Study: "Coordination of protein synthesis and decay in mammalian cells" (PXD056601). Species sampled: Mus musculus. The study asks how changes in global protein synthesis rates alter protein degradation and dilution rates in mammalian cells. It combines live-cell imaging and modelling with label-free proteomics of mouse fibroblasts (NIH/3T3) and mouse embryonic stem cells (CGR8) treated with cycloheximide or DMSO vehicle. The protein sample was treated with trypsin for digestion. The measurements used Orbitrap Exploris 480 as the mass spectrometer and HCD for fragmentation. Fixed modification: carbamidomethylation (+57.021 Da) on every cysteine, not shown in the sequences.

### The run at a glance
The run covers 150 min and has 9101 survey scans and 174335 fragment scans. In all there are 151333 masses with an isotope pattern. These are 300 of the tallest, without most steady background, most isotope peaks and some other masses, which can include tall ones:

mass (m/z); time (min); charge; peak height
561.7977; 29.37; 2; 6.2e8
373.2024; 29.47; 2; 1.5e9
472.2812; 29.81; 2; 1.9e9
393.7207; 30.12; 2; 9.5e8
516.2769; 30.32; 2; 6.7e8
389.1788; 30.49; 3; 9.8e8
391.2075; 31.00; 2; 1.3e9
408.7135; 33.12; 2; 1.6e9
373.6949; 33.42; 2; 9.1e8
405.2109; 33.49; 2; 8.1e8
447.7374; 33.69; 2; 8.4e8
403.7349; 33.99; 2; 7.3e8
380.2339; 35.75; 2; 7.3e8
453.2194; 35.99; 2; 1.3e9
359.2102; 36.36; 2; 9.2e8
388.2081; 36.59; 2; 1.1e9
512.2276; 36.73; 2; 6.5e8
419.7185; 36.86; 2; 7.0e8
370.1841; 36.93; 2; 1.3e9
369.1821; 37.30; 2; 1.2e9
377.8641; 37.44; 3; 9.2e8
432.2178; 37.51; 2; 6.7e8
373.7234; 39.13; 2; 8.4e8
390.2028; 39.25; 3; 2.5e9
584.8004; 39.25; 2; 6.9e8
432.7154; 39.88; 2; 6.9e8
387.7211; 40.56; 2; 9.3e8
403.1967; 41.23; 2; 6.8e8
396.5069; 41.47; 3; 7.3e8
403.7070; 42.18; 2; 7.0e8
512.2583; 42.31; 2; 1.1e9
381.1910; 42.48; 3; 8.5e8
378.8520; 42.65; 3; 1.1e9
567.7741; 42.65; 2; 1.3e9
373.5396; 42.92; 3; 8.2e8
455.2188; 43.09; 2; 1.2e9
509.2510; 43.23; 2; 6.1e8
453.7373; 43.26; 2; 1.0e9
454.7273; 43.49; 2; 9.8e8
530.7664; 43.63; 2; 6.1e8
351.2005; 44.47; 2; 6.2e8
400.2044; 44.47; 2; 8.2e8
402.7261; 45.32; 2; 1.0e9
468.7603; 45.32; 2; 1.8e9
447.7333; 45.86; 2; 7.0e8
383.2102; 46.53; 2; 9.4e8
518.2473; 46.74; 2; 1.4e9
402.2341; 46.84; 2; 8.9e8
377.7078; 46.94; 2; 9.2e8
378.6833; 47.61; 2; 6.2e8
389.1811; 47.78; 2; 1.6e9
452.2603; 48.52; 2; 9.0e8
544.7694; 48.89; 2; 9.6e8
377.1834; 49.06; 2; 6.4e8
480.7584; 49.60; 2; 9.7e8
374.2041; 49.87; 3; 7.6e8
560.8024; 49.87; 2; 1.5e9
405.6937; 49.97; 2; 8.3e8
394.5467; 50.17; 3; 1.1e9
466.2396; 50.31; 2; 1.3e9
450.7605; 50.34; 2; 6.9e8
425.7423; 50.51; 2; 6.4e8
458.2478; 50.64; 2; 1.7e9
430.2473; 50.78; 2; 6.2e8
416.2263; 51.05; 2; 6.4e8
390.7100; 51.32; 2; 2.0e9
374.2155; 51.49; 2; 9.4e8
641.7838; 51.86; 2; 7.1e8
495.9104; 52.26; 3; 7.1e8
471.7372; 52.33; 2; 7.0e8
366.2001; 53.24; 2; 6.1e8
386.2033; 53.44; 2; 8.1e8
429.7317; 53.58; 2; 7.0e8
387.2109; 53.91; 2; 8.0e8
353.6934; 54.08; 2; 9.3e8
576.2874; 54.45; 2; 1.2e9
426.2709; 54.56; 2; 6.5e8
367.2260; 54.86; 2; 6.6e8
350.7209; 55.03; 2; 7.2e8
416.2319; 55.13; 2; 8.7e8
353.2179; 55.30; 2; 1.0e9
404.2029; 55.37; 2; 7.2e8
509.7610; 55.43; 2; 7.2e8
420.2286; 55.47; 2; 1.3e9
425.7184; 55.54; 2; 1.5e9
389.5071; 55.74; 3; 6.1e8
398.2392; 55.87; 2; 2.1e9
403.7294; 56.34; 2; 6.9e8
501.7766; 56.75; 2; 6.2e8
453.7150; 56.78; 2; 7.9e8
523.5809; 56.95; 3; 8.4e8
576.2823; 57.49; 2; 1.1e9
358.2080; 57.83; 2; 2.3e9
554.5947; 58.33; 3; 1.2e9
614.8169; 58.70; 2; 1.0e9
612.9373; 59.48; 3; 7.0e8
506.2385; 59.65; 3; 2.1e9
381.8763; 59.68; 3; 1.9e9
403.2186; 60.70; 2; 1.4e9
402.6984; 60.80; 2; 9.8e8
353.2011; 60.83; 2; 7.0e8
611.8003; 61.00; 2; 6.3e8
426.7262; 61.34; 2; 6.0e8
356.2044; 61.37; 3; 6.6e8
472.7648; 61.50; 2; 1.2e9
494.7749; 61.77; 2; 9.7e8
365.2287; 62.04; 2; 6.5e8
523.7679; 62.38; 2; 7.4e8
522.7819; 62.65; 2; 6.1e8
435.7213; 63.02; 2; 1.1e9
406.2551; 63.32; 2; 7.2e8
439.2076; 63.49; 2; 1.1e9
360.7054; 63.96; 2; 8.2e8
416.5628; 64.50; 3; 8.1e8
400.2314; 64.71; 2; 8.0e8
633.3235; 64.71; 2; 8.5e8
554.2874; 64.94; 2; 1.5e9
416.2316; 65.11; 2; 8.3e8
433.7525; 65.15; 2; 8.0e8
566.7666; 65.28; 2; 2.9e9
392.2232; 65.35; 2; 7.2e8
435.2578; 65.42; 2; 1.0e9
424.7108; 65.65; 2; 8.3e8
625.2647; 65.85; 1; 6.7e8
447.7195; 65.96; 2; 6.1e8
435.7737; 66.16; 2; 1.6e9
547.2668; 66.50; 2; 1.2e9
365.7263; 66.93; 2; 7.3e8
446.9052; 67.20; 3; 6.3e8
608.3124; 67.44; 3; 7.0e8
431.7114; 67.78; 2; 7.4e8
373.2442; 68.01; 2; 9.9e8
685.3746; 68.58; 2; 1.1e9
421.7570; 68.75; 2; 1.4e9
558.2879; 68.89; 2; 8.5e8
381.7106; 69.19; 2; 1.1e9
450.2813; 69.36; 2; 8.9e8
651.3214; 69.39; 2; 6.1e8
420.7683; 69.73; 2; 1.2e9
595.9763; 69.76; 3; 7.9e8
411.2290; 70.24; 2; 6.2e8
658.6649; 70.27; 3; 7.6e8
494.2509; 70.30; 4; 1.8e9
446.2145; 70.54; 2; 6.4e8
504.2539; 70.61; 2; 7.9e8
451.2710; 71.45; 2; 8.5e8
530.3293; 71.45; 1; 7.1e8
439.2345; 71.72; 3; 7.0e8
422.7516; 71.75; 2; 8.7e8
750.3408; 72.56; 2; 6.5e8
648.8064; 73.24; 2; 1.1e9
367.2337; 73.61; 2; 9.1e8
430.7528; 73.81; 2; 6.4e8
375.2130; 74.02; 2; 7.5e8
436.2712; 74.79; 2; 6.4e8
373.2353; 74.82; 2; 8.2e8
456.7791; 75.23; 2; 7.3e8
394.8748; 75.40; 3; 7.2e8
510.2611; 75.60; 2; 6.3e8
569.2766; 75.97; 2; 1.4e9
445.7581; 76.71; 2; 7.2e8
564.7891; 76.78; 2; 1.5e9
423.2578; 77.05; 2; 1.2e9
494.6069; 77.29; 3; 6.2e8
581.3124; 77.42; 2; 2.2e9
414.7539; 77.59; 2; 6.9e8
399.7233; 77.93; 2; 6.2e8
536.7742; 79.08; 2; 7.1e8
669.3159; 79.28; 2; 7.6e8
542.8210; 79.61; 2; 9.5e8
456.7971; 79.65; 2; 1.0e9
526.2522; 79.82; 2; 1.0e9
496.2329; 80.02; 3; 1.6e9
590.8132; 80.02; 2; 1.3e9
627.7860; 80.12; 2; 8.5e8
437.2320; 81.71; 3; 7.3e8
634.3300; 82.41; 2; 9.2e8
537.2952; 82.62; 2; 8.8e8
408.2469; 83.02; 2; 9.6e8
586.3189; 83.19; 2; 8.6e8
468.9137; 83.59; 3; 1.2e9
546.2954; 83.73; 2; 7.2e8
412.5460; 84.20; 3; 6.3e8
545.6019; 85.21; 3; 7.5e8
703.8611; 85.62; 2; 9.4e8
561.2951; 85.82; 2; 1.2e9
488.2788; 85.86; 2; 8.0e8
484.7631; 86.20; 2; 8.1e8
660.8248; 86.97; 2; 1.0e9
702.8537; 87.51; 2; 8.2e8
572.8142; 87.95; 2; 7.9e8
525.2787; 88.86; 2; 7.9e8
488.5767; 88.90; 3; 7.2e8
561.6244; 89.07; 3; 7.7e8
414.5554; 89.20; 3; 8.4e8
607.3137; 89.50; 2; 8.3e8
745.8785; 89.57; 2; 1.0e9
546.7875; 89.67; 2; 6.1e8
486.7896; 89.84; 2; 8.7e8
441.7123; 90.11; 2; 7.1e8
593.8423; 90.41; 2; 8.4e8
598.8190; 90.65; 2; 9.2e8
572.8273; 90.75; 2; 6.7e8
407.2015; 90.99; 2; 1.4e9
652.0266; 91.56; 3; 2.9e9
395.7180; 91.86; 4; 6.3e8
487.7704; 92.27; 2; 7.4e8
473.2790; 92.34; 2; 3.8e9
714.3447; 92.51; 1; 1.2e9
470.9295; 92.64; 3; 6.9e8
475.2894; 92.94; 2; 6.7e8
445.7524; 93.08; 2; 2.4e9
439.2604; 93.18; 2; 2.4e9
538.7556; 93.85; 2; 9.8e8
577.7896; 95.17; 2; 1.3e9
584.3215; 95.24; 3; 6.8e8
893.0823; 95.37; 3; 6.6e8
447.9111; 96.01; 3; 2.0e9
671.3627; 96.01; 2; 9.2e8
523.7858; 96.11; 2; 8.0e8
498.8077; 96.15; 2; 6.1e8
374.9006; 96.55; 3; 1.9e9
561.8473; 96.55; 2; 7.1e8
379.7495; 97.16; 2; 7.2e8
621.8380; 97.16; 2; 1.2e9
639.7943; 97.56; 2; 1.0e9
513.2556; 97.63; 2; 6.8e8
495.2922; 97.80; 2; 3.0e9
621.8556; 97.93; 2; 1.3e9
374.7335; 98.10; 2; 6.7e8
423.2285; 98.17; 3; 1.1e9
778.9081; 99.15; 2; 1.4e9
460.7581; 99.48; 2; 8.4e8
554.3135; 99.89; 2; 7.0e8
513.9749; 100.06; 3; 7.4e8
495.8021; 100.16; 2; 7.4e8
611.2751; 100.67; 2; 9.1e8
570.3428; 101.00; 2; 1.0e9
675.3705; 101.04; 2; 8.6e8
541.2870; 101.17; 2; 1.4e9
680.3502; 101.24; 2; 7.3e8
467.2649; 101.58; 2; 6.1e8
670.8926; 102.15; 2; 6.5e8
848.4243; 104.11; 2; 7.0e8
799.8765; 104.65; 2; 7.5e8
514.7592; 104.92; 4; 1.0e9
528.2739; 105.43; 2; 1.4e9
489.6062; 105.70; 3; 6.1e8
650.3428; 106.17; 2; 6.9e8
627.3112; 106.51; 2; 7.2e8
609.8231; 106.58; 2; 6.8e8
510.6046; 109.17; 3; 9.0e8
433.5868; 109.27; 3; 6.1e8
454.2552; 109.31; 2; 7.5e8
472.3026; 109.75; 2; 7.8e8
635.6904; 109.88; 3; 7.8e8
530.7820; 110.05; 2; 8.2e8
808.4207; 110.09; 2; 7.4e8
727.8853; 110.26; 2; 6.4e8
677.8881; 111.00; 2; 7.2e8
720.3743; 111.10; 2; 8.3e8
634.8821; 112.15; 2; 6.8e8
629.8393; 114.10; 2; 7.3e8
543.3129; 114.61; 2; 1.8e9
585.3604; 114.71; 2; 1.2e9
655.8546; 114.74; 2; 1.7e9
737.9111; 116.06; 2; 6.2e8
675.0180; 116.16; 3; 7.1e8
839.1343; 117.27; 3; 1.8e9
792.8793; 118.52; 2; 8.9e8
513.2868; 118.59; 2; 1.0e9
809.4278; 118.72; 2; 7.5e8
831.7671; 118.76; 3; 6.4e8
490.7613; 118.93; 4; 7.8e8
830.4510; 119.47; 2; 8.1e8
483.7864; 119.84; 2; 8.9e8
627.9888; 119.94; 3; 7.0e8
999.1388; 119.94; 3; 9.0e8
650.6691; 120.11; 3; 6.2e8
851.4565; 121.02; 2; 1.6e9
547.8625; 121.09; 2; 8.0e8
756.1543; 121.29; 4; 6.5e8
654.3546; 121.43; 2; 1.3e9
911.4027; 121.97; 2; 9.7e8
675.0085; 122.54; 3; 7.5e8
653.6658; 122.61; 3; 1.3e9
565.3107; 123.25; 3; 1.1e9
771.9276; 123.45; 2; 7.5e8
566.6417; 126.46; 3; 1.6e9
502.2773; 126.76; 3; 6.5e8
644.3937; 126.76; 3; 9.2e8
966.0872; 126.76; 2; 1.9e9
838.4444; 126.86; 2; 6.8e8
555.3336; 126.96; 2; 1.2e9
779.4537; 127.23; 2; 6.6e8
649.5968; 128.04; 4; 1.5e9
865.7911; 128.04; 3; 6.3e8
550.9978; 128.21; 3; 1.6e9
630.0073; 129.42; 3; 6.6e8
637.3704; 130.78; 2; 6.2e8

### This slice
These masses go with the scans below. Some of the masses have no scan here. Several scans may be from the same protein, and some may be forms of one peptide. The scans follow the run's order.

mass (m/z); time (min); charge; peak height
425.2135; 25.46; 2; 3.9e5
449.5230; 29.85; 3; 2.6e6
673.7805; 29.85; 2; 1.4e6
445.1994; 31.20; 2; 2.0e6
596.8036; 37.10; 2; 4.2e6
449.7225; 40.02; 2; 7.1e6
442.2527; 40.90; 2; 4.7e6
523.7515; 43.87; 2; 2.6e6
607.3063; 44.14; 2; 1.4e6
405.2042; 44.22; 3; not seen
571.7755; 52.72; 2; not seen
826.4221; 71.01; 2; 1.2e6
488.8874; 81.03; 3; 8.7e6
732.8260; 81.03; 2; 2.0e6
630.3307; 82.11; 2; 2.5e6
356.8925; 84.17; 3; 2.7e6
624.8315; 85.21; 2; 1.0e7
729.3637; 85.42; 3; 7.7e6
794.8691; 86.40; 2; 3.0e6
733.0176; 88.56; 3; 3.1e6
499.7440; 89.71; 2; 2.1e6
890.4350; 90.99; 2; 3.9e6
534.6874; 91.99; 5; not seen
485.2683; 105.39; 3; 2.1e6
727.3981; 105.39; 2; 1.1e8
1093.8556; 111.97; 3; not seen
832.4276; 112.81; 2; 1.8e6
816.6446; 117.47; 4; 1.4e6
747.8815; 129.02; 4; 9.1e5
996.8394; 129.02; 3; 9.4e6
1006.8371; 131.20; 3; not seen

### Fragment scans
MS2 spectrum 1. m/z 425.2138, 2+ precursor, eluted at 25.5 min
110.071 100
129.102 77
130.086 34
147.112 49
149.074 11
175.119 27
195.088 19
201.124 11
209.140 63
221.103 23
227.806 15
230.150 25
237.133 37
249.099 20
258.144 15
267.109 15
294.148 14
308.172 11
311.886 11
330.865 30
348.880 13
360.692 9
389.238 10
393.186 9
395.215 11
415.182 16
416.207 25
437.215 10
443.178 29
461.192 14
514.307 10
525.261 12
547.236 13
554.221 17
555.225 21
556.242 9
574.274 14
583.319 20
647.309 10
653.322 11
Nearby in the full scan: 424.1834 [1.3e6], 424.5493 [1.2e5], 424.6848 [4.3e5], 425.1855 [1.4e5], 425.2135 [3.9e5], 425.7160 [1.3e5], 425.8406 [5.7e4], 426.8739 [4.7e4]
Matches:
1. EHGHLEK, 0.99
Protein: Acetoacetyl-CoA synthetase (Aacs, Q9D2R0)
Matched peaks: imm. H at 110.071, y1-H2O at 129.102, y1-NH3 at 130.086, y1 at 147.112, b2-H2O at 249.099, y2-H2O at 258.144, b2 at 267.109, int(GHL) at 308.172, y6(2+) at 360.692, y3 at 389.238, precursor-H2O(2+) at 416.207, int(GHLE) at 437.215, b4-H2O at 443.178, b4 at 461.192, b5 at 574.274, y5 at 583.319

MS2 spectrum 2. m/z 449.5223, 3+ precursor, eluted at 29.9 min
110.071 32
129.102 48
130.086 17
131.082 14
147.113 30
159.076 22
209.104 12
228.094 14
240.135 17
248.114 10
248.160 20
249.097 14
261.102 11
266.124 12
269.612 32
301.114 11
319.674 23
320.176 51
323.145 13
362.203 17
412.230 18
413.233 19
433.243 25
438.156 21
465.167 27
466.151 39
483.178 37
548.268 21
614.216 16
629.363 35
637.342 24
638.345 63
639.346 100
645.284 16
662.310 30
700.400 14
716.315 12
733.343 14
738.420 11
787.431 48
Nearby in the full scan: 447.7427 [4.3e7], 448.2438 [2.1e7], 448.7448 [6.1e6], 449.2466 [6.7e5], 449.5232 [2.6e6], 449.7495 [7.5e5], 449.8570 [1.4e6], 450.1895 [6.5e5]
Matches:
1. QHGCMANDANTK, 0.99
Protein: ADP-ribosylation factor GTPase-activating protein 2 (Arfgap2, Q99K28)
Matched peaks: imm. H at 110.071, y1-H2O at 129.102, y1-NH3 at 130.086, y1 at 147.113, b2-H2O at 248.114, y2 at 248.160, b2-NH3 at 249.097, b2 at 266.124, int(AND) at 301.114, b3 at 323.145, y3 at 362.203, y4 at 433.243, b4-H2O at 465.167, b4-NH3 at 466.151, b4 at 483.178, y5 at 548.268, b5 at 614.216, y6-NH3 at 645.284, y6 at 662.310, y7-NH3 at 716.315, y7 at 733.343

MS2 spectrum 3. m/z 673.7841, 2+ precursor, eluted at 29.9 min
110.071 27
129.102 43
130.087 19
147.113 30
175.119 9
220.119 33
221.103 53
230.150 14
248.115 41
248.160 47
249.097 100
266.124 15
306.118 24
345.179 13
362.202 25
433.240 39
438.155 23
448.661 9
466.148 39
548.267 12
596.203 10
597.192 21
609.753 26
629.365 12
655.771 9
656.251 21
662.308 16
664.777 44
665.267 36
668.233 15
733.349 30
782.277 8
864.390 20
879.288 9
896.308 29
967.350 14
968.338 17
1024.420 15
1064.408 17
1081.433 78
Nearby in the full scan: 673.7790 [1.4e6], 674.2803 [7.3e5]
Same neutral mass as scan 2, at another charge and at about the same time. The peaks in common include that scan's b2, y1, y2, y3, y4, y5, y6 and y7.
Matches:
1. QHGCMANDANTK, 0.99
Protein: ADP-ribosylation factor GTPase-activating protein 2 (Arfgap2, Q99K28)
Matched peaks: imm. H at 110.071, y1-H2O at 129.102, y1-NH3 at 130.087, y1 at 147.113, y2-H2O at 230.150, b2-H2O at 248.115, y2 at 248.160, b2-NH3 at 249.097, b2 at 266.124, b3-NH3 at 306.118, y3-NH3 at 345.179, y3 at 362.202, y4 at 433.240, b8-H2O(2+) at 448.661, b4-NH3 at 466.148, y5 at 548.267, b5-H2O at 596.203, b5-NH3 at 597.192, y11(2+) at 609.753, y6 at 662.308, precursor-H2O(2+) at 664.777, precursor-NH3(2+) at 665.267, b6-NH3 at 668.233, y7 at 733.349, b7-NH3 at 782.277, y8 at 864.390, b8-H2O at 896.308, b9-H2O at 967.350, b9-NH3 at 968.338, y9 at 1024.420, y10-NH3 at 1064.408, y10 at 1081.433

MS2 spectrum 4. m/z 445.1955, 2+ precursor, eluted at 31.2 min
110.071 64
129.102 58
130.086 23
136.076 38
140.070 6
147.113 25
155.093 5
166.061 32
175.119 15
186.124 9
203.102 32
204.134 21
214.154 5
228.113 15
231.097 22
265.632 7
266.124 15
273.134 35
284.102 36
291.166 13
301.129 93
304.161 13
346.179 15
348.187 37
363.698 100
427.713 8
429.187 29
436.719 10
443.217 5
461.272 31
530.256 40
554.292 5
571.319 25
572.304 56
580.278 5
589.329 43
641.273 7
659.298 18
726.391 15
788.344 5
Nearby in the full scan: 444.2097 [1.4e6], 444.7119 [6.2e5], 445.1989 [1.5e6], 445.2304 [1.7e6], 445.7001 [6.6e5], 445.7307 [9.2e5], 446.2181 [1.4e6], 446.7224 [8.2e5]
Matches:
1. TEEPEER, 0.90
Protein: Adipocyte enhancer-binding protein 1 (Aebp1, Q640N1)
Matched peaks: y1 at 175.119, a2 at 203.102, b2 at 231.097, y4(2+) at 265.632, y2 at 304.161, y4 at 530.256, y5 at 659.298, y6 at 788.344
Probable second peptide in the scan: YHQIGSGK, 2+, precursor 445.23. Ions: y1 at 147.113, y2 at 204.134, y3 at 291.166, b2 at 301.129, y4 at 348.187, b3 at 429.187, y5 at 461.272, y6 at 589.329, y7 at 726.391

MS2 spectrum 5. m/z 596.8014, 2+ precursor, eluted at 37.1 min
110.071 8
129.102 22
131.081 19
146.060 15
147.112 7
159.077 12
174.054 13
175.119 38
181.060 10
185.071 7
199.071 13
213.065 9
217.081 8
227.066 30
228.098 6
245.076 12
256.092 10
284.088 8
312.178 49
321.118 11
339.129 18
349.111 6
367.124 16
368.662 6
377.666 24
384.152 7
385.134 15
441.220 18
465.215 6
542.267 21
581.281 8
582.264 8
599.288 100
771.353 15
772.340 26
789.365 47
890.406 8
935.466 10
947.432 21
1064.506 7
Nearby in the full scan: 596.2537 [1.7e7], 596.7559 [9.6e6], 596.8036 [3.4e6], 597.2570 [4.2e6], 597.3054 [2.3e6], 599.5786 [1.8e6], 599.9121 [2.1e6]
Matches:
1. KETEGDVTSVK, 0.90
Protein: T-complex protein 1 subunit theta (Cct8, P42932)
Matched peaks: y1-H2O at 129.102, y1 at 147.112, b9-H2O(2+) at 465.215, y9 at 935.466, b9 at 947.432, y10 at 1064.506

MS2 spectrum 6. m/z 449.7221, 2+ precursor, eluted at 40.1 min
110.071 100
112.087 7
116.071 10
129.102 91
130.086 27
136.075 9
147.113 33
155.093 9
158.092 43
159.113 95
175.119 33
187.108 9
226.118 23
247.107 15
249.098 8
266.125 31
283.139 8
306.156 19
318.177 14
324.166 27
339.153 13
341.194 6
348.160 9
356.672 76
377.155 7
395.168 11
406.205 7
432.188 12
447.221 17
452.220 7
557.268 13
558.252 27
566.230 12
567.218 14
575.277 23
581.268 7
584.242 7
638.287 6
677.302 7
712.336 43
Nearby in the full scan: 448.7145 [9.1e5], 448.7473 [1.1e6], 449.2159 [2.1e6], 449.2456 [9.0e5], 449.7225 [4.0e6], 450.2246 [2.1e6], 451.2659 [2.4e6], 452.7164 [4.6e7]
Matches:
1. SVHQEGNK, 0.99
Protein: T-complex protein 1 subunit theta (Cct8, P42932)
Matched peaks: imm. H at 110.071, y1-H2O at 129.102, y1-NH3 at 130.086, y1 at 147.113, a2 at 159.113, b2 at 187.108, int(HQ) at 266.125, b3-H2O at 306.156, y3 at 318.177, b3 at 324.166, y6-NH3(2+) at 348.160, y6(2+) at 356.672, int(HQE-H2O) at 377.155, int(HQE) at 395.168, y7(2+) at 406.205, y4 at 447.221, b4 at 452.220, y5-H2O at 557.268, y5-NH3 at 558.252, y5 at 575.277, b5 at 581.268, b6 at 638.287, y6 at 712.336

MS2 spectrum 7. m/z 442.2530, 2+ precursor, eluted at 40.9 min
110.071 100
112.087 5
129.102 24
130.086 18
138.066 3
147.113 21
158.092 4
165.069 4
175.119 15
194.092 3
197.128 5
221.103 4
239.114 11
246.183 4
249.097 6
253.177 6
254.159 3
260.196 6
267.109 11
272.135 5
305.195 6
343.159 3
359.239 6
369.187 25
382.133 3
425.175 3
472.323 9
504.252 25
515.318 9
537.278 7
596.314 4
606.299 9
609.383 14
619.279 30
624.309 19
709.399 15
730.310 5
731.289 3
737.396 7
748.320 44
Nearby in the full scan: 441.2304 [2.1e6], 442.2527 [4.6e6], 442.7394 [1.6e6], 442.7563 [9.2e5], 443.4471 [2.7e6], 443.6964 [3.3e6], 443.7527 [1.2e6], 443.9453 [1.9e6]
Matches:
1. RPDPASLK, 0.99
Protein: Anamorsin (Ciapin1, Q8WTY4)
Matched peaks: imm. R-NH3 at 112.087, y1-H2O at 129.102, y1-NH3 at 130.086, y1 at 147.113, b2 at 254.159, y2 at 260.196, b3 at 369.187, y5 at 515.318, b5 at 537.278, a6 at 596.314, b6-H2O at 606.299, b6 at 624.309, a7 at 709.399, b7 at 737.396

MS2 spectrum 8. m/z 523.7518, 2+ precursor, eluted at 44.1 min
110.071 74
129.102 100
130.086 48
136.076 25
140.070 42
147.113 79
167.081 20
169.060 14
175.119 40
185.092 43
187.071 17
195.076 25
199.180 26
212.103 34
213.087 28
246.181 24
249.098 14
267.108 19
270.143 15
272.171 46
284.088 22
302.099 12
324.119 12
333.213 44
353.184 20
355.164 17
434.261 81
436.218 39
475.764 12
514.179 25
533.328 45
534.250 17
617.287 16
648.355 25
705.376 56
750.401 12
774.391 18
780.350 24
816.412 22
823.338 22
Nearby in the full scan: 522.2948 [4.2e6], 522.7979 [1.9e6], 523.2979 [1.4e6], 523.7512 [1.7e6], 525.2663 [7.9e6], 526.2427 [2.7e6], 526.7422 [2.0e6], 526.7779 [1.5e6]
Matches:
1. ET[Dehydrated]EGDVTSVK, 0.50
2. E[Dehydrated]TEGDVTSVK, 0.35
3. ETE[Dehydrated]GDVTSVK, 0.05
Protein: T-complex protein 1 subunit theta (Cct8, P42932)
Matched peaks, taking the likeliest candidate: y1-H2O at 129.102, y1-NH3 at 130.086, y1 at 147.113, int(EG-H2O) at 169.060, a2 at 185.092, int(EG) at 187.071, b2-H2O at 195.076, b2 at 213.087, y2 at 246.181, int(EGD-H2O) at 284.088, int(EGD) at 302.099, b3-H2O at 324.119, y3 at 333.213, y4 at 434.261, b5 at 514.179, y5 at 533.328, y6 at 648.355, y7 at 705.376, y8-H2O at 816.412

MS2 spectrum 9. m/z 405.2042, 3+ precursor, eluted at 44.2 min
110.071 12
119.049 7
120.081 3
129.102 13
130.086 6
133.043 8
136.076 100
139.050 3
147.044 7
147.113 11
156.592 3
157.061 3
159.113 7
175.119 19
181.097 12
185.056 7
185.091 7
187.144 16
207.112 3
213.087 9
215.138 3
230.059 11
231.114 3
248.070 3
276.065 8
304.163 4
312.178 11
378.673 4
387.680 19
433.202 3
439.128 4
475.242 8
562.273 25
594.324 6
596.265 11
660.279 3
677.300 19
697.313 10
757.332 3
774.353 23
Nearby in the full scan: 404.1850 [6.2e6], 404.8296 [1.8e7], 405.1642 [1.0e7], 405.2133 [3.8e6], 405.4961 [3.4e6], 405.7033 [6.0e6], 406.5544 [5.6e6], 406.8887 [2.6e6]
Matches:
1. SVIDHQGAVCK, 0.60
Protein: DNA polymerase delta catalytic subunit (Pold1, P52431), if the peptide is right
Matched peaks: imm. H at 110.071, y1-H2O at 129.102, y1-NH3 at 130.086, imm. C(cam) at 133.043, y1 at 147.113, a2 at 159.113
Probable second peptide in the scan: YCDPDSYHR, 3+, precursor 404.83. Ions: y1 at 175.119, y2 at 312.178, b3 at 439.128, y3 at 475.242, y4 at 562.273, y5 at 677.300, y6 at 774.353

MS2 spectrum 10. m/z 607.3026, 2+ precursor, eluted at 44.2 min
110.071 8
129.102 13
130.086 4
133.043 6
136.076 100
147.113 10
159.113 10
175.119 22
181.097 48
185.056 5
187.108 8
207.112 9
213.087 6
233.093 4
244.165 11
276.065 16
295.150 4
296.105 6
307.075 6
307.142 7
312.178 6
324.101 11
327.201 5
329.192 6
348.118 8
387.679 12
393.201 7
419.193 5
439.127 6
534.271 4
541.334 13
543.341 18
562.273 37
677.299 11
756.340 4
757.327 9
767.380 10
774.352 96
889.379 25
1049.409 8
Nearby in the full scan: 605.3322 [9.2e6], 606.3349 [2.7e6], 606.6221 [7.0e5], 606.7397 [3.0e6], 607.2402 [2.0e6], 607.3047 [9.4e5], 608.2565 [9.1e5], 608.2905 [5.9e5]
Matches:
1. SVIDHQGAVCK, 0.90
Protein: DNA polymerase delta catalytic subunit (Pold1, P52431)
Matched peaks: imm. H at 110.071, y1-H2O at 129.102, y1-NH3 at 130.086, imm. C(cam) at 133.043, y1 at 147.113, a2 at 159.113, b2 at 187.108, y2 at 307.142, y5 at 534.271
Probable second peptide in the scan: YCDPDSYHR, 2+, precursor 606.74. Ions: y1 at 175.119, y2 at 312.178, b2 at 324.101, b3 at 439.127, y4 at 562.273, y5 at 677.299, y6 at 774.352, y7 at 889.379, y8 at 1049.409

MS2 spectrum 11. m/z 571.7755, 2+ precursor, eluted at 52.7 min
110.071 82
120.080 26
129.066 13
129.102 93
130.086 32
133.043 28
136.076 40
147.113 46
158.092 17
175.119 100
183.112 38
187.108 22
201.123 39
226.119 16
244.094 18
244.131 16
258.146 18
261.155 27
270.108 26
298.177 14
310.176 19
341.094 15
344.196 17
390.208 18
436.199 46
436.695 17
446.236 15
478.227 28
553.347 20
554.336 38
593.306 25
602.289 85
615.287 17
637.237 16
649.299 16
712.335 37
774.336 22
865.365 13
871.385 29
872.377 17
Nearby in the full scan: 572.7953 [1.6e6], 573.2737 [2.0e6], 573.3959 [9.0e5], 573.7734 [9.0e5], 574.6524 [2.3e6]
Matches:
1. ISAPGDPDSAGR, 0.99
Protein: Transmembrane protein with metallophosphoesterase domain (Tmppe, D3Z286)
Matched peaks: y1-NH3 at 158.092, y1 at 175.119, b2-H2O at 183.112, b2 at 201.123, int(APG) at 226.119, int(PGD) at 270.108, y4 at 390.208, y9(2+) at 436.199, y6 at 602.289, y8 at 774.336, y9 at 871.385

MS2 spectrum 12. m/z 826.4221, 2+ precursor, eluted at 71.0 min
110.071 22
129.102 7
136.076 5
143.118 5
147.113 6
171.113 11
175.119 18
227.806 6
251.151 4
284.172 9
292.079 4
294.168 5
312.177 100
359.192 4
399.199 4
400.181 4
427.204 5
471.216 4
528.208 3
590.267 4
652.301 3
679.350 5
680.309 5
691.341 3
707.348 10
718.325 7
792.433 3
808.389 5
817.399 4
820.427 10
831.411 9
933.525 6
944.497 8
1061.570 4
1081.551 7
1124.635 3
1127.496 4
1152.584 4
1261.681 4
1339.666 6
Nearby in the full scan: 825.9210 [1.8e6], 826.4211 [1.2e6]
Matches:
1. CMVHSAGGTLIQHLK, 0.90
Protein: Acetoacetyl-CoA synthetase (Aacs, Q9D2R0)
Matched peaks: imm. H at 110.071, y1-H2O at 129.102, y1 at 147.113, b2 at 292.079, b4 at 528.208, y11 at 1124.635, y12 at 1261.681

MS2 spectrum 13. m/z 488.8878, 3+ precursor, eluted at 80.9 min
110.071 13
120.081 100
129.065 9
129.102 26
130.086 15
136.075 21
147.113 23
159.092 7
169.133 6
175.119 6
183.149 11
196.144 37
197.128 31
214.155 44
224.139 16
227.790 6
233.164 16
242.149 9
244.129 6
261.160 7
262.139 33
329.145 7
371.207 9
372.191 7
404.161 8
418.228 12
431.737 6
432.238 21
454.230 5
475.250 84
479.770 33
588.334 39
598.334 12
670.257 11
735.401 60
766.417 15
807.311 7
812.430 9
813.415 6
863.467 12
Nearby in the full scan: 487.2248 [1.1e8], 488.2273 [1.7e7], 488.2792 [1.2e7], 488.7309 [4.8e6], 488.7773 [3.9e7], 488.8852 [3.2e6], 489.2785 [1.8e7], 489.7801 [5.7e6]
Matches:
1. FPGVWAHGDYCR, 0.65
2. QLKACSEEQEDK, 0.10
Protein: Acetoacetyl-CoA synthetase (Aacs, Q9D2R0), if the peptide is right
Matched peaks, taking the likeliest candidate: imm. H at 110.071, imm. F at 120.081, imm. Y at 136.075, imm. W at 159.092, y1 at 175.119, y6(2+) at 404.161, y5 at 670.257, y6 at 807.311
Probable second peptide in the scan: QIFLGGVDK, 2+, precursor 488.78. Ions: y1 at 147.113, b2 at 242.149, y2 at 262.139, y4 at 418.228, y5 at 475.250, y6 at 588.334, y7 at 735.401

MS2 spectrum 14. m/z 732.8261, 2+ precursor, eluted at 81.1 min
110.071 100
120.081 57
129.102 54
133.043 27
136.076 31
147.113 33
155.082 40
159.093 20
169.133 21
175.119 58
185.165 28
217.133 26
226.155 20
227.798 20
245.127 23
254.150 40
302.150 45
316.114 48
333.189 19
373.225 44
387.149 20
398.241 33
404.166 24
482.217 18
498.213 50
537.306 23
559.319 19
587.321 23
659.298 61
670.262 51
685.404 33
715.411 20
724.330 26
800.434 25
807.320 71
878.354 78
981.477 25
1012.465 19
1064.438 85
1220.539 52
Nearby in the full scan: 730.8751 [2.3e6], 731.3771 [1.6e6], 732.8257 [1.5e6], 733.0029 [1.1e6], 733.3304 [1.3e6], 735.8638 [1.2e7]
Matches:
1. FPGVWAHGDYCR, 0.99
Protein: Acetoacetyl-CoA synthetase (Aacs, Q9D2R0)
Matched peaks: imm. H at 110.071, imm. F at 120.081, imm. C(cam) at 133.043, imm. Y at 136.076, int(PG) at 155.082, imm. W at 159.093, y1 at 175.119, a2 at 217.133, b2 at 245.127, int(PGV) at 254.150, b3 at 302.150, y6(2+) at 404.166, y3 at 498.213, y11(2+) at 659.298, y5 at 670.262, y6 at 807.320, y7 at 878.354, y8 at 1064.438, y10 at 1220.539

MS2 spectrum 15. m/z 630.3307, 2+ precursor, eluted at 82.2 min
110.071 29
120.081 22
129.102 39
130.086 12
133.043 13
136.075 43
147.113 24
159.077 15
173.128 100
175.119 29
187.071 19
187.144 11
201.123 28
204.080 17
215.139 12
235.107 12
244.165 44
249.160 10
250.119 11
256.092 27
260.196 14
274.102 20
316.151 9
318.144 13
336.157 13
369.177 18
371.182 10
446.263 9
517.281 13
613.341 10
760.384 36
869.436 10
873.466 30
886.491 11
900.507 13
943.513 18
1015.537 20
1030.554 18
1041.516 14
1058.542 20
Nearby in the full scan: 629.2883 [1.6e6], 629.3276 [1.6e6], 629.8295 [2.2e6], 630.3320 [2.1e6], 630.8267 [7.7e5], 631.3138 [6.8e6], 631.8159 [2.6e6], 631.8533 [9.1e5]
Matches:
1. DASLIEANGELK, 0.90
Protein: Transcription factor Dp-1 (Tfdp1, Q08639)
Matched peaks: y1-H2O at 129.102, y1-NH3 at 130.086, y1 at 147.113, a2 at 159.077, b2 at 187.071, b3-H2O at 256.092, y2 at 260.196, b3 at 274.102, b4-H2O at 369.177, y4 at 446.263, y7 at 760.384, y8 at 873.466

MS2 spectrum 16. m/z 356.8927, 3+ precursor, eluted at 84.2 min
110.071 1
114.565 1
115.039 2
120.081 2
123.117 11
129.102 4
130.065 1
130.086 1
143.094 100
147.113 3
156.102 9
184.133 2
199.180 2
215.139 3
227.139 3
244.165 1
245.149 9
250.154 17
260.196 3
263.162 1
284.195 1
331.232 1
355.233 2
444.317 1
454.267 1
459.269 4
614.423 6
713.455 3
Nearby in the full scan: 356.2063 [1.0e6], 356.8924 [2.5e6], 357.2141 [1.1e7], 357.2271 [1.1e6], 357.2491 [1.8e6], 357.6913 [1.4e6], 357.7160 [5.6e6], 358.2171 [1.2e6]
Matches:
1. LLEPLKDLK, 0.70
Protein: Tumor necrosis factor alpha-induced protein 2 (Tnfaip2, Q61333), if the peptide is right
Matched peaks: y1-H2O at 129.102, y1-NH3 at 130.086, y1 at 147.113, a2 at 199.180, y2 at 260.196, y6 at 713.455

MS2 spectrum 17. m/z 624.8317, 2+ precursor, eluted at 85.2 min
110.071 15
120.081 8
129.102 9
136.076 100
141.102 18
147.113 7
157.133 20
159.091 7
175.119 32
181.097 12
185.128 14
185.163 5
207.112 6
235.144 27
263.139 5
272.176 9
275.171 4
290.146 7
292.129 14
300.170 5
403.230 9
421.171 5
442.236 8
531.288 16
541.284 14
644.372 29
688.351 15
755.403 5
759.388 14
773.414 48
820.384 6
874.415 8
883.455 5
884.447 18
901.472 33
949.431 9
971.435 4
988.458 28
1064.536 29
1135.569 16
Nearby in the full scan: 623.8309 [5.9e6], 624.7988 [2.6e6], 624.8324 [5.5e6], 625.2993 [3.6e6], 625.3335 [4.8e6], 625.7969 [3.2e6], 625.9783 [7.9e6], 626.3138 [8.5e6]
Matches:
1. LAYQELQIDR, 0.99
Protein: ADP-ribosylation factor GTPase-activating protein 2 (Arfgap2, Q99K28)
Matched peaks: imm. Y at 136.076, a2 at 157.133, y1 at 175.119, b2 at 185.128, y2 at 290.146, int(YQ) at 292.129, y3 at 403.230, int(YQE) at 421.171, y7-H2O(2+) at 442.236, y4 at 531.288, y5 at 644.372, y6-H2O at 755.403, y6 at 773.414, y7-H2O at 883.455, y7-NH3 at 884.447, y7 at 901.472, y8 at 1064.536, y9 at 1135.569

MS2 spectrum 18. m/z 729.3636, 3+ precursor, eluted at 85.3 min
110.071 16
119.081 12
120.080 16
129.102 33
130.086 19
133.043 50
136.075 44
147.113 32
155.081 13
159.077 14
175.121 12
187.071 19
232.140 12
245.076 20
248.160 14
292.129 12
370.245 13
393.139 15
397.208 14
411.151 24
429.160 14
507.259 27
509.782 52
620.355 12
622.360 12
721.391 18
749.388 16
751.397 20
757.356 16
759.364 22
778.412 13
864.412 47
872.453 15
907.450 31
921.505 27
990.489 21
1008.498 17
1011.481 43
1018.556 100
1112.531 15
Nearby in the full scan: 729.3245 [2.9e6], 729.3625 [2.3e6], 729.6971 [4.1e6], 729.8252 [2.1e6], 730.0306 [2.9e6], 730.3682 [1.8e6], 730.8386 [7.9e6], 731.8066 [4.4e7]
Matches:
1. KQITSYGETCPGLEQYAIK, 0.99
Protein: T-complex protein 1 subunit theta (Cct8, P42932)
Matched peaks: b2-H2O(2+) at 120.080, y1-H2O at 129.102, y1-NH3 at 130.086, imm. C(cam) at 133.043, imm. Y at 136.075, y1 at 147.113, int(PG) at 155.081, int(GE-CO) at 159.077, int(GE) at 187.071, int(QY) at 292.129, b3 at 370.245, int(PGLE) at 397.208, y9(2+) at 509.782, y5 at 622.360, b6 at 721.391, y6 at 751.397, b7 at 778.412, b8 at 907.450, y8 at 921.505, b9-H2O at 990.489, b9 at 1008.498, b18-H2O(2+) at 1011.481, y9 at 1018.556

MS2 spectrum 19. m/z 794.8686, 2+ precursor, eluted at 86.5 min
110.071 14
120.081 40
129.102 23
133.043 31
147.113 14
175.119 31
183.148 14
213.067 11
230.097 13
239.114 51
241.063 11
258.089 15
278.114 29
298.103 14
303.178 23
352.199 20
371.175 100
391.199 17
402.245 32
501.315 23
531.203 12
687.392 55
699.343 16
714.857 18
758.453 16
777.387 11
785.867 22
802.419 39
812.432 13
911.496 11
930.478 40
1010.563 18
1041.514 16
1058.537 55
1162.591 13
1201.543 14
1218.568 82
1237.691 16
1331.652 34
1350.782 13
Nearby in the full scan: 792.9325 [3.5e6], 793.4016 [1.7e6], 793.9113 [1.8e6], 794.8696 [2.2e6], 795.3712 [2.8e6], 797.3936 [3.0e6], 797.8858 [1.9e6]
Matches:
1. CPLCQQDWVVQR, 0.99
Protein: RING-box protein 2 (Rnf7, Q9WTZ1)
Matched peaks: a1 at 133.043, y1 at 175.119, a2 at 230.097, b2 at 258.089, y2 at 303.178, b3 at 371.175, y3 at 402.245, y4 at 501.315, b4 at 531.203, y5 at 687.392, y11(2+) at 714.857, precursor-H2O(2+) at 785.867, y6 at 802.419, y7 at 930.478, y8-NH3 at 1041.514, y8 at 1058.537, y9-NH3 at 1201.543, y9 at 1218.568, y10 at 1331.652

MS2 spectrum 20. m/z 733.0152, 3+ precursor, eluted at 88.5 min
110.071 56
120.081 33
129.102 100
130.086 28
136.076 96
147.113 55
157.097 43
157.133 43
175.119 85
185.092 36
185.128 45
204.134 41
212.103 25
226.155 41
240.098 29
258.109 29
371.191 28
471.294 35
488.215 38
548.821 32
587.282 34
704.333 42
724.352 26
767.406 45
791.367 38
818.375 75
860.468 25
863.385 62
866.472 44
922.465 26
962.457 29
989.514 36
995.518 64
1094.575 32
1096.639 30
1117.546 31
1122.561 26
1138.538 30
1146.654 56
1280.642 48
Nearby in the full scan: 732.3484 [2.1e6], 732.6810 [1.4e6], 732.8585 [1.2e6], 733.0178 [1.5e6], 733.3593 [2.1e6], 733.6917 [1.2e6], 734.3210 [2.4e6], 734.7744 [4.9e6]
Matches:
1. EDVQHSIITDLQNGNEQTR, 0.90
Protein: DNA polymerase delta catalytic subunit (Pold1, P52431)
Matched peaks: imm. H at 110.071, y1 at 175.119, y6 at 704.333, b7-H2O at 791.367, y7 at 818.375, b8 at 922.465, b10 at 1138.538

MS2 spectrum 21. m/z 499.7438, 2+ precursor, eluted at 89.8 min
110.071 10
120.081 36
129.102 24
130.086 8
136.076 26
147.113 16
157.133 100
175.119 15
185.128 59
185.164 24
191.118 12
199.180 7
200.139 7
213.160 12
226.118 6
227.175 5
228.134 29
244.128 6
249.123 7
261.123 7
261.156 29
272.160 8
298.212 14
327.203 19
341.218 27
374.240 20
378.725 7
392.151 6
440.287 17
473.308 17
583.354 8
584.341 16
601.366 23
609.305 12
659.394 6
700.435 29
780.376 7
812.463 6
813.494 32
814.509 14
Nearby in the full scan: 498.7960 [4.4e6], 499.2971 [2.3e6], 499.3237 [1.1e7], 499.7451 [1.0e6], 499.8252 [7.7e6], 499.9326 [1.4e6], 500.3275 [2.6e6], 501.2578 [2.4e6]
Matches:
1. AFDEFLEK, 0.90
Protein: Tumor necrosis factor alpha-induced protein 2 (Tnfaip2, Q61333)
Matched peaks: imm. F at 120.081, y1-H2O at 129.102, y1-NH3 at 130.086, y1 at 147.113, a2 at 191.118, y6 at 780.376

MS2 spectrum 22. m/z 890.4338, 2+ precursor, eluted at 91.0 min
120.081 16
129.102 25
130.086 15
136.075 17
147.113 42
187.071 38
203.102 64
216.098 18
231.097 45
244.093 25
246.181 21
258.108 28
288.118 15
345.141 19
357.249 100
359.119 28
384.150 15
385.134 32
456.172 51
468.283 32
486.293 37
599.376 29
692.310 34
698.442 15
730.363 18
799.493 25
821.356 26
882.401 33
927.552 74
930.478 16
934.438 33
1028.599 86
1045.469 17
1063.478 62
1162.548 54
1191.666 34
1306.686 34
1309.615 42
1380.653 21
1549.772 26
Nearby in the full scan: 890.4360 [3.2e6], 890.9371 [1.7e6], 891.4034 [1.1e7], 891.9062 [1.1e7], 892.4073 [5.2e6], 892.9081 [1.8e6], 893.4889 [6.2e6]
Matches:
1. TEGGEDYTGATVIEPLK, 0.99
Protein: a variant or close relative of DNA polymerase delta catalytic subunit (Pold1, P52431)
Matched peaks: y1-H2O at 129.102, y1-NH3 at 130.086, imm. Y at 136.075, y1 at 147.113, int(EG) at 187.071, a2 at 203.102, b2 at 231.097, int(EGG) at 244.093, b3 at 288.118, b4 at 345.141, y3 at 357.249, int(GGED) at 359.119, b5-H2O at 456.172, y4-H2O at 468.283, y4 at 486.293, y5 at 599.376, y6 at 698.442, y7 at 799.493, y9 at 927.552, y10 at 1028.599, y11 at 1191.666, y12 at 1306.686, y15 at 1549.772
Probable second peptide in the scan: QSGEAFVELESEDDVK, 2+, precursor 891.40. Ions: b2 at 216.098, y2 at 246.181, y6 at 692.310, y7 at 821.356, y8 at 934.438, y9 at 1063.478, y10 at 1162.548, y11 at 1309.615, y12 at 1380.653

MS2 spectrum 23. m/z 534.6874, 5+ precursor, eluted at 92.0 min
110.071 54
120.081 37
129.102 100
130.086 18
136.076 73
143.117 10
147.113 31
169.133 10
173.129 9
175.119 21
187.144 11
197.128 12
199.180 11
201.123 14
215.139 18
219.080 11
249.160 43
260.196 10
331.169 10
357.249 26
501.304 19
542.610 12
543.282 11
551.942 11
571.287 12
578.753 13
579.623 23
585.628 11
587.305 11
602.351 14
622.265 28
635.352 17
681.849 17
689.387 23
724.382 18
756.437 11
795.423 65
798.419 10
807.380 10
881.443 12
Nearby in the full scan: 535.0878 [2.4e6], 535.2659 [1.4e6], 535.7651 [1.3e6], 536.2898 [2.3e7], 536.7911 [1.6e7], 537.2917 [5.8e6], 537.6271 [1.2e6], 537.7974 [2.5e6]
Matches:
1. DMKPVETHNLHTLHTILSTGSPLK, 0.90
Protein: Acetoacetyl-CoA synthetase (Aacs, Q9D2R0)
Matched peaks: imm. H at 110.071, y1-H2O at 129.102, y1-NH3 at 130.086, y1 at 147.113, a2 at 219.080, y2 at 260.196, y3 at 357.249, y5 at 501.304, b14(3+) at 551.942, b5 at 571.287, b15(3+) at 585.628, y6 at 602.351, y7 at 689.387

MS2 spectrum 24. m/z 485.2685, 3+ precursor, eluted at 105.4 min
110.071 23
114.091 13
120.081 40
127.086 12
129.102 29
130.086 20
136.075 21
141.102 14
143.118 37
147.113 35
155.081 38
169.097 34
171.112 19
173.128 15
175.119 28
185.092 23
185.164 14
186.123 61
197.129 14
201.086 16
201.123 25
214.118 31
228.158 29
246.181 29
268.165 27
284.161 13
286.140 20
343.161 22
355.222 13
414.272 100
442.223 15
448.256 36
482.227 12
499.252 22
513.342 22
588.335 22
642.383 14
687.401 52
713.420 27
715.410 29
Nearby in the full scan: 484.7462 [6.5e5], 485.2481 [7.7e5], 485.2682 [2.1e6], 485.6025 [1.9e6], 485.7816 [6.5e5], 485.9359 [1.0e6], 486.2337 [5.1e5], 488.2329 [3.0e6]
Matches:
1. NVGLDIEAEVPAVK, 0.99
Protein: T-complex protein 1 subunit theta (Cct8, P42932)
Matched peaks: y1-H2O at 129.102, y1-NH3 at 130.086, y1 at 147.113, a2 at 186.123, b2 at 214.118, y2 at 246.181, int(VPA) at 268.165, int(GLD) at 286.140, y4 at 414.272, b5-NH3 at 482.227, b5 at 499.252, y5 at 513.342, y6 at 642.383, y7 at 713.420

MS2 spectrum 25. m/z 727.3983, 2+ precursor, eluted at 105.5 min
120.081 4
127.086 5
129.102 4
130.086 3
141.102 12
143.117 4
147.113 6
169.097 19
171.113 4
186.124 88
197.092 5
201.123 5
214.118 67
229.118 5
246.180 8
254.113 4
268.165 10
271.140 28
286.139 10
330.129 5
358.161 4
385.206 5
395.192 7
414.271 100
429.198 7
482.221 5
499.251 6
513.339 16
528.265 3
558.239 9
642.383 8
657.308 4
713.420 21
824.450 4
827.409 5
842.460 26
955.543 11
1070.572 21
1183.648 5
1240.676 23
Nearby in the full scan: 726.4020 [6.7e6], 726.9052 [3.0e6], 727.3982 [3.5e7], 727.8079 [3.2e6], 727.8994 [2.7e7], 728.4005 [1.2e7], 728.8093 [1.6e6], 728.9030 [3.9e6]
Same neutral mass as scan 24, at another charge and at about the same time. Shared peaks include that scan's b2, b5, y1, y2, y4, y5, y6 and y7.
Matches:
1. NVGLDIEAEVPAVK, 0.99
Protein: T-complex protein 1 subunit theta (Cct8, P42932)
Matched peaks: y1-H2O at 129.102, y1-NH3 at 130.086, int(PA-CO) at 141.102, int(GL-CO) at 143.117, y1 at 147.113, int(PA) at 169.097, int(GL) at 171.113, a2 at 186.124, b2-NH3 at 197.092, int(LD-CO) at 201.123, b2 at 214.118, int(LD) at 229.118, y2 at 246.180, b3-NH3 at 254.113, int(VPA) at 268.165, b3 at 271.140, int(GLD) at 286.139, int(EAE) at 330.129, int(DIE) at 358.161, int(VGLD) at 385.206, y4 at 414.271, int(DIEA) at 429.198, b5-NH3 at 482.221, b5 at 499.251, y5 at 513.339, y6 at 642.383, y7 at 713.420, y8-H2O at 824.450, y8 at 842.460, y9 at 955.543, y10 at 1070.572, y11 at 1183.648, y12 at 1240.676

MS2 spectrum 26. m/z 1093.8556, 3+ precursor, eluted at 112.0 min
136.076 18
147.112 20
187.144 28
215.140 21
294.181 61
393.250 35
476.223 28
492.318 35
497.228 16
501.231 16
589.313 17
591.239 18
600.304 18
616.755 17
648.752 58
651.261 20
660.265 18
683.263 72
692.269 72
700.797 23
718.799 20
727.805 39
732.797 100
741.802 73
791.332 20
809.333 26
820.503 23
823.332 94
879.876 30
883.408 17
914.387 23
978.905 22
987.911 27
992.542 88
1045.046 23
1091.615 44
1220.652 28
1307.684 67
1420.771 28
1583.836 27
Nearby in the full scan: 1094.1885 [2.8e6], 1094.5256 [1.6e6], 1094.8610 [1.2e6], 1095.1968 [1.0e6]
Matches:
1. LTPPVQEEM[Oxidation]GHCDSVYLSEVGDTQVVVFK, 0.90
Protein: T-complex protein 1 subunit theta (Cct8, P42932)
Matched peaks: imm. Y at 136.076, y1 at 147.112, a2 at 187.144, b2 at 215.140, y2 at 294.181, y3 at 393.250, y4 at 492.318, y9 at 992.542, y10 at 1091.615, y11 at 1220.652, y12 at 1307.684, y13 at 1420.771, y14 at 1583.836

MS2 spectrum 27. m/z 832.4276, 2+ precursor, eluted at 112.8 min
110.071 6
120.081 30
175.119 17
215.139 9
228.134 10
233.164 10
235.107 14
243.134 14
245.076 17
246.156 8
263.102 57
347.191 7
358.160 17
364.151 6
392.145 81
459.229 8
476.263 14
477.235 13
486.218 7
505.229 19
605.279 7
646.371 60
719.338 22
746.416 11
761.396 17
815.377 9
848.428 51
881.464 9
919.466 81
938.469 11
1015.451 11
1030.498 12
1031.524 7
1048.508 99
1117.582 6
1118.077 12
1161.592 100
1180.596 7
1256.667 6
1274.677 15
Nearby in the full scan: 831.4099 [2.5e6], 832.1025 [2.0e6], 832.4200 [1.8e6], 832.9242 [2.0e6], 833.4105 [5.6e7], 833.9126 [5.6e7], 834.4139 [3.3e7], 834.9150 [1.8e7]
Matches:
1. LPCLEISQSVTGFGR, 0.60
2. LENELRSTKSEMAR, 0.15
Protein: DNA polymerase delta catalytic subunit (Pold1, P52431), if the peptide is right
Matched peaks, taking the likeliest candidate: imm. F at 120.081, y1 at 175.119, y9 at 938.469, y11 at 1180.596
Probable second peptide in the scan: FDEILEASDGIMVAR, 2+, precursor 833.41. Ions: y2 at 246.156, b2 at 263.102, b3 at 392.145, y4 at 476.263, b4 at 505.229, y6 at 646.371, y7 at 761.396, y8 at 848.428, y9 at 919.466, y10 at 1048.508, y11 at 1161.592, y12 at 1274.677

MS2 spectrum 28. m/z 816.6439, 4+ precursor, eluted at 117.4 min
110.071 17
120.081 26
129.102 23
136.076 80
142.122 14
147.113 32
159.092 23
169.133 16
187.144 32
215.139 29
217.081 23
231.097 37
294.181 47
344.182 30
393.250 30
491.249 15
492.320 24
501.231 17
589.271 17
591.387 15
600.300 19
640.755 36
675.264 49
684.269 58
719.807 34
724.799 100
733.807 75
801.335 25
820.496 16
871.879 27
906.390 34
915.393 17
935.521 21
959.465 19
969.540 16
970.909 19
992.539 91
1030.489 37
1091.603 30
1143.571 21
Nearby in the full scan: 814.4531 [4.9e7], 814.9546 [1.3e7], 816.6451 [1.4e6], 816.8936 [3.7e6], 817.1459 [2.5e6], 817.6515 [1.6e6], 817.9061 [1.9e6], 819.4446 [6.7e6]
Against scan 26, this peptide measures about 16.00 Da lighter. Recurring here: scan 26's b2, y1, y2, y3, y4, y9 and y10.
Matches:
1. LTPPVQEEMGHCDSVYLSEVGDTQVVVFK, 0.90
Protein: T-complex protein 1 subunit theta (Cct8, P42932)
Matched peaks: imm. H at 110.071, imm. F at 120.081, y1-H2O at 129.102, imm. Y at 136.076, y1 at 147.113, a2 at 187.144, b2 at 215.139, y2 at 294.181, y3 at 393.250, y4 at 492.320, y5 at 591.387, y7 at 820.496, y8 at 935.521, y9 at 992.539, y10 at 1091.603

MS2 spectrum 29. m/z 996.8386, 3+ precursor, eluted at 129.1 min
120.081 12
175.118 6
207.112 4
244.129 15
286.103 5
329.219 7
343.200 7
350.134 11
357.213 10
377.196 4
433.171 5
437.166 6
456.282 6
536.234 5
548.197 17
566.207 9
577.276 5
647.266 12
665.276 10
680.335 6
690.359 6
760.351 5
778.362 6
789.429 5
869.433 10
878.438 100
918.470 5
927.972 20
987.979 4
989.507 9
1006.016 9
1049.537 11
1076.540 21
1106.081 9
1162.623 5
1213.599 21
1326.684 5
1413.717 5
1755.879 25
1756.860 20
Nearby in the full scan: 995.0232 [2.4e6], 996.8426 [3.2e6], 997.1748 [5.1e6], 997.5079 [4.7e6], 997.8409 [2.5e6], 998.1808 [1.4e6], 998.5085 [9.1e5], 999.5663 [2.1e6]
Matches:
1. ESSFDVILSGVVPGSTSLHSAEVLAEMAR, 0.99
Protein: Anamorsin (Ciapin1, Q8WTY4)
Matched peaks: imm. F at 120.081, y1 at 175.118, int(SGV) at 244.129, b3-H2O at 286.103, int(SGVV) at 343.200, int(SFD) at 350.134, int(LSGV) at 357.213, y3 at 377.196, b4-H2O at 433.171, int(SSFD) at 437.166, b5-H2O at 548.197, b5 at 566.207, y5 at 577.276, b6-H2O at 647.266, b6 at 665.276, y6 at 690.359, b7-H2O at 760.351, b7 at 778.362, y7 at 789.429, y17-H2O(2+) at 869.433, y17(2+) at 878.438, y8 at 918.470, y18(2+) at 927.972, y9 at 989.507, y20(2+) at 1006.016, y21(2+) at 1049.537, y10 at 1076.540, y22(2+) at 1106.081, y23(2+) at 1162.623, y11 at 1213.599, y12 at 1326.684, y13 at 1413.717, y17 at 1755.879

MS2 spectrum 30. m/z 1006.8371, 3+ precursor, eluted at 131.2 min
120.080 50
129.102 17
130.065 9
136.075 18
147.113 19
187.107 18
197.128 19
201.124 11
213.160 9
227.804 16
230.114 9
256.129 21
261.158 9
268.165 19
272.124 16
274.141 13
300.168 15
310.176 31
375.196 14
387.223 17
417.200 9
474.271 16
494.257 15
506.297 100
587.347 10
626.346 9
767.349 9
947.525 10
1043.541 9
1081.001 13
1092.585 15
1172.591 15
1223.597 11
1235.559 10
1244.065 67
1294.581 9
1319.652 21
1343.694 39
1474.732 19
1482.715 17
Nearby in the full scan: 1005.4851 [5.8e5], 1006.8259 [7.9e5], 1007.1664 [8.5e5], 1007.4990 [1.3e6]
Matches:
1. SSVLLGSISGGTDIISCFMGQNSSIPVYK selected as M+1, 0.90
Protein: Acetoacetyl-CoA synthetase (Aacs, Q9D2R0)
Matched peaks: imm. F at 120.080, y1-H2O at 129.102, imm. Y at 136.075, y1 at 147.113, b3-H2O at 256.129, b3 at 274.141, y2 at 310.176, b4 at 387.223, y4 at 506.297, b7-H2O at 626.346, y11 at 1223.597

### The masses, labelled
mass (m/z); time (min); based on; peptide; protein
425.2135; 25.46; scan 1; EHGHLEK; Aacs
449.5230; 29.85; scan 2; QHGCMANDANTK; Arfgap2
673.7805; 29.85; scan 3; QHGCMANDANTK; Arfgap2
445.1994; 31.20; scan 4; TEEPEER; Aebp1
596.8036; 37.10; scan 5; KETEGDVTSVK; Cct8
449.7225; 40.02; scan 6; SVHQEGNK; Cct8
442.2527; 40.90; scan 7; RPDPASLK; Ciapin1
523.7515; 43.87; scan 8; ET[Dehydrated]EGDVTSVK (site uncertain); Cct8
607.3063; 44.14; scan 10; SVIDHQGAVCK; Pold1
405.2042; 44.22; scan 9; SVIDHQGAVCK (uncertain); Pold1, if the peptide is right
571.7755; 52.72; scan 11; ISAPGDPDSAGR; Tmppe
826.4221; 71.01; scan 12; CMVHSAGGTLIQHLK; Aacs
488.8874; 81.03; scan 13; FPGVWAHGDYCR (uncertain); Aacs, if the peptide is right
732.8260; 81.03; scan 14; FPGVWAHGDYCR; Aacs
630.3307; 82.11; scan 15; DASLIEANGELK; Tfdp1
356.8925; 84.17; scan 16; LLEPLKDLK (uncertain); Tnfaip2, if the peptide is right
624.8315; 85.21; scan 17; LAYQELQIDR; Arfgap2
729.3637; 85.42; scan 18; KQITSYGETCPGLEQYAIK; Cct8
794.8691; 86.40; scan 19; CPLCQQDWVVQR; Rnf7
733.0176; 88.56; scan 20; EDVQHSIITDLQNGNEQTR; Pold1
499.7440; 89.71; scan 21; AFDEFLEK; Tnfaip2
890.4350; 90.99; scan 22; TEGGEDYTGATVIEPLK; a variant or close relative of Pold1
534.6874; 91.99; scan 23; DMKPVETHNLHTLHTILSTGSPLK; Aacs
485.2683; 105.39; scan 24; NVGLDIEAEVPAVK; Cct8
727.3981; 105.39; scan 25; NVGLDIEAEVPAVK; Cct8
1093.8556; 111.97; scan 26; LTPPVQEEM[Oxidation]GHCDSVYLSEVGDTQVVVFK; Cct8
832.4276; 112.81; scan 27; LPCLEISQSVTGFGR (uncertain); Pold1, if the peptide is right
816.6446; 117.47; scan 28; LTPPVQEEMGHCDSVYLSEVGDTQVVVFK; Cct8
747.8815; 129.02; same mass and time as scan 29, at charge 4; ESSFDVILSGVVPGSTSLHSAEVLAEMAR; Ciapin1
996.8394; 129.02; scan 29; ESSFDVILSGVVPGSTSLHSAEVLAEMAR; Ciapin1
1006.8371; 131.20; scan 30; SSVLLGSISGGTDIISCFMGQNSSIPVYK selected as M+1; Aacs

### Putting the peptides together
- Scans 1, 12, 14, 23 and 30: 5 peptides of Acetoacetyl-CoA synthetase (Aacs, Q9D2R0). These scans cover residues 216-222, 299-313, 392-415, 428-456 and 515-526 of its 672 residues. Scan 13 may belong here too.
- Scans 2, 3 and 17: 2 peptides of ADP-ribosylation factor GTPase-activating protein 2 (Arfgap2, Q99K28). These scans cover residues 94-105 and 275-284 of its 520 residues.
- Scans 5, 6, 8, 18, 24, 25, 26 and 28: 6 peptides of T-complex protein 1 subunit theta (Cct8, P42932). These scans cover residues 225-235, 336-364, 421-439 and 469-490 of its 548 residues.
- Scans 7 and 29: 2 peptides of Anamorsin (Ciapin1, Q8WTY4). These scans cover residues 57-85 and 224-231 of its 309 residues.
- Scans 10, 20 and 22: 3 peptides of DNA polymerase delta catalytic subunit (Pold1, P52431) or of its close relatives. Scans 9 and 27 may belong here too.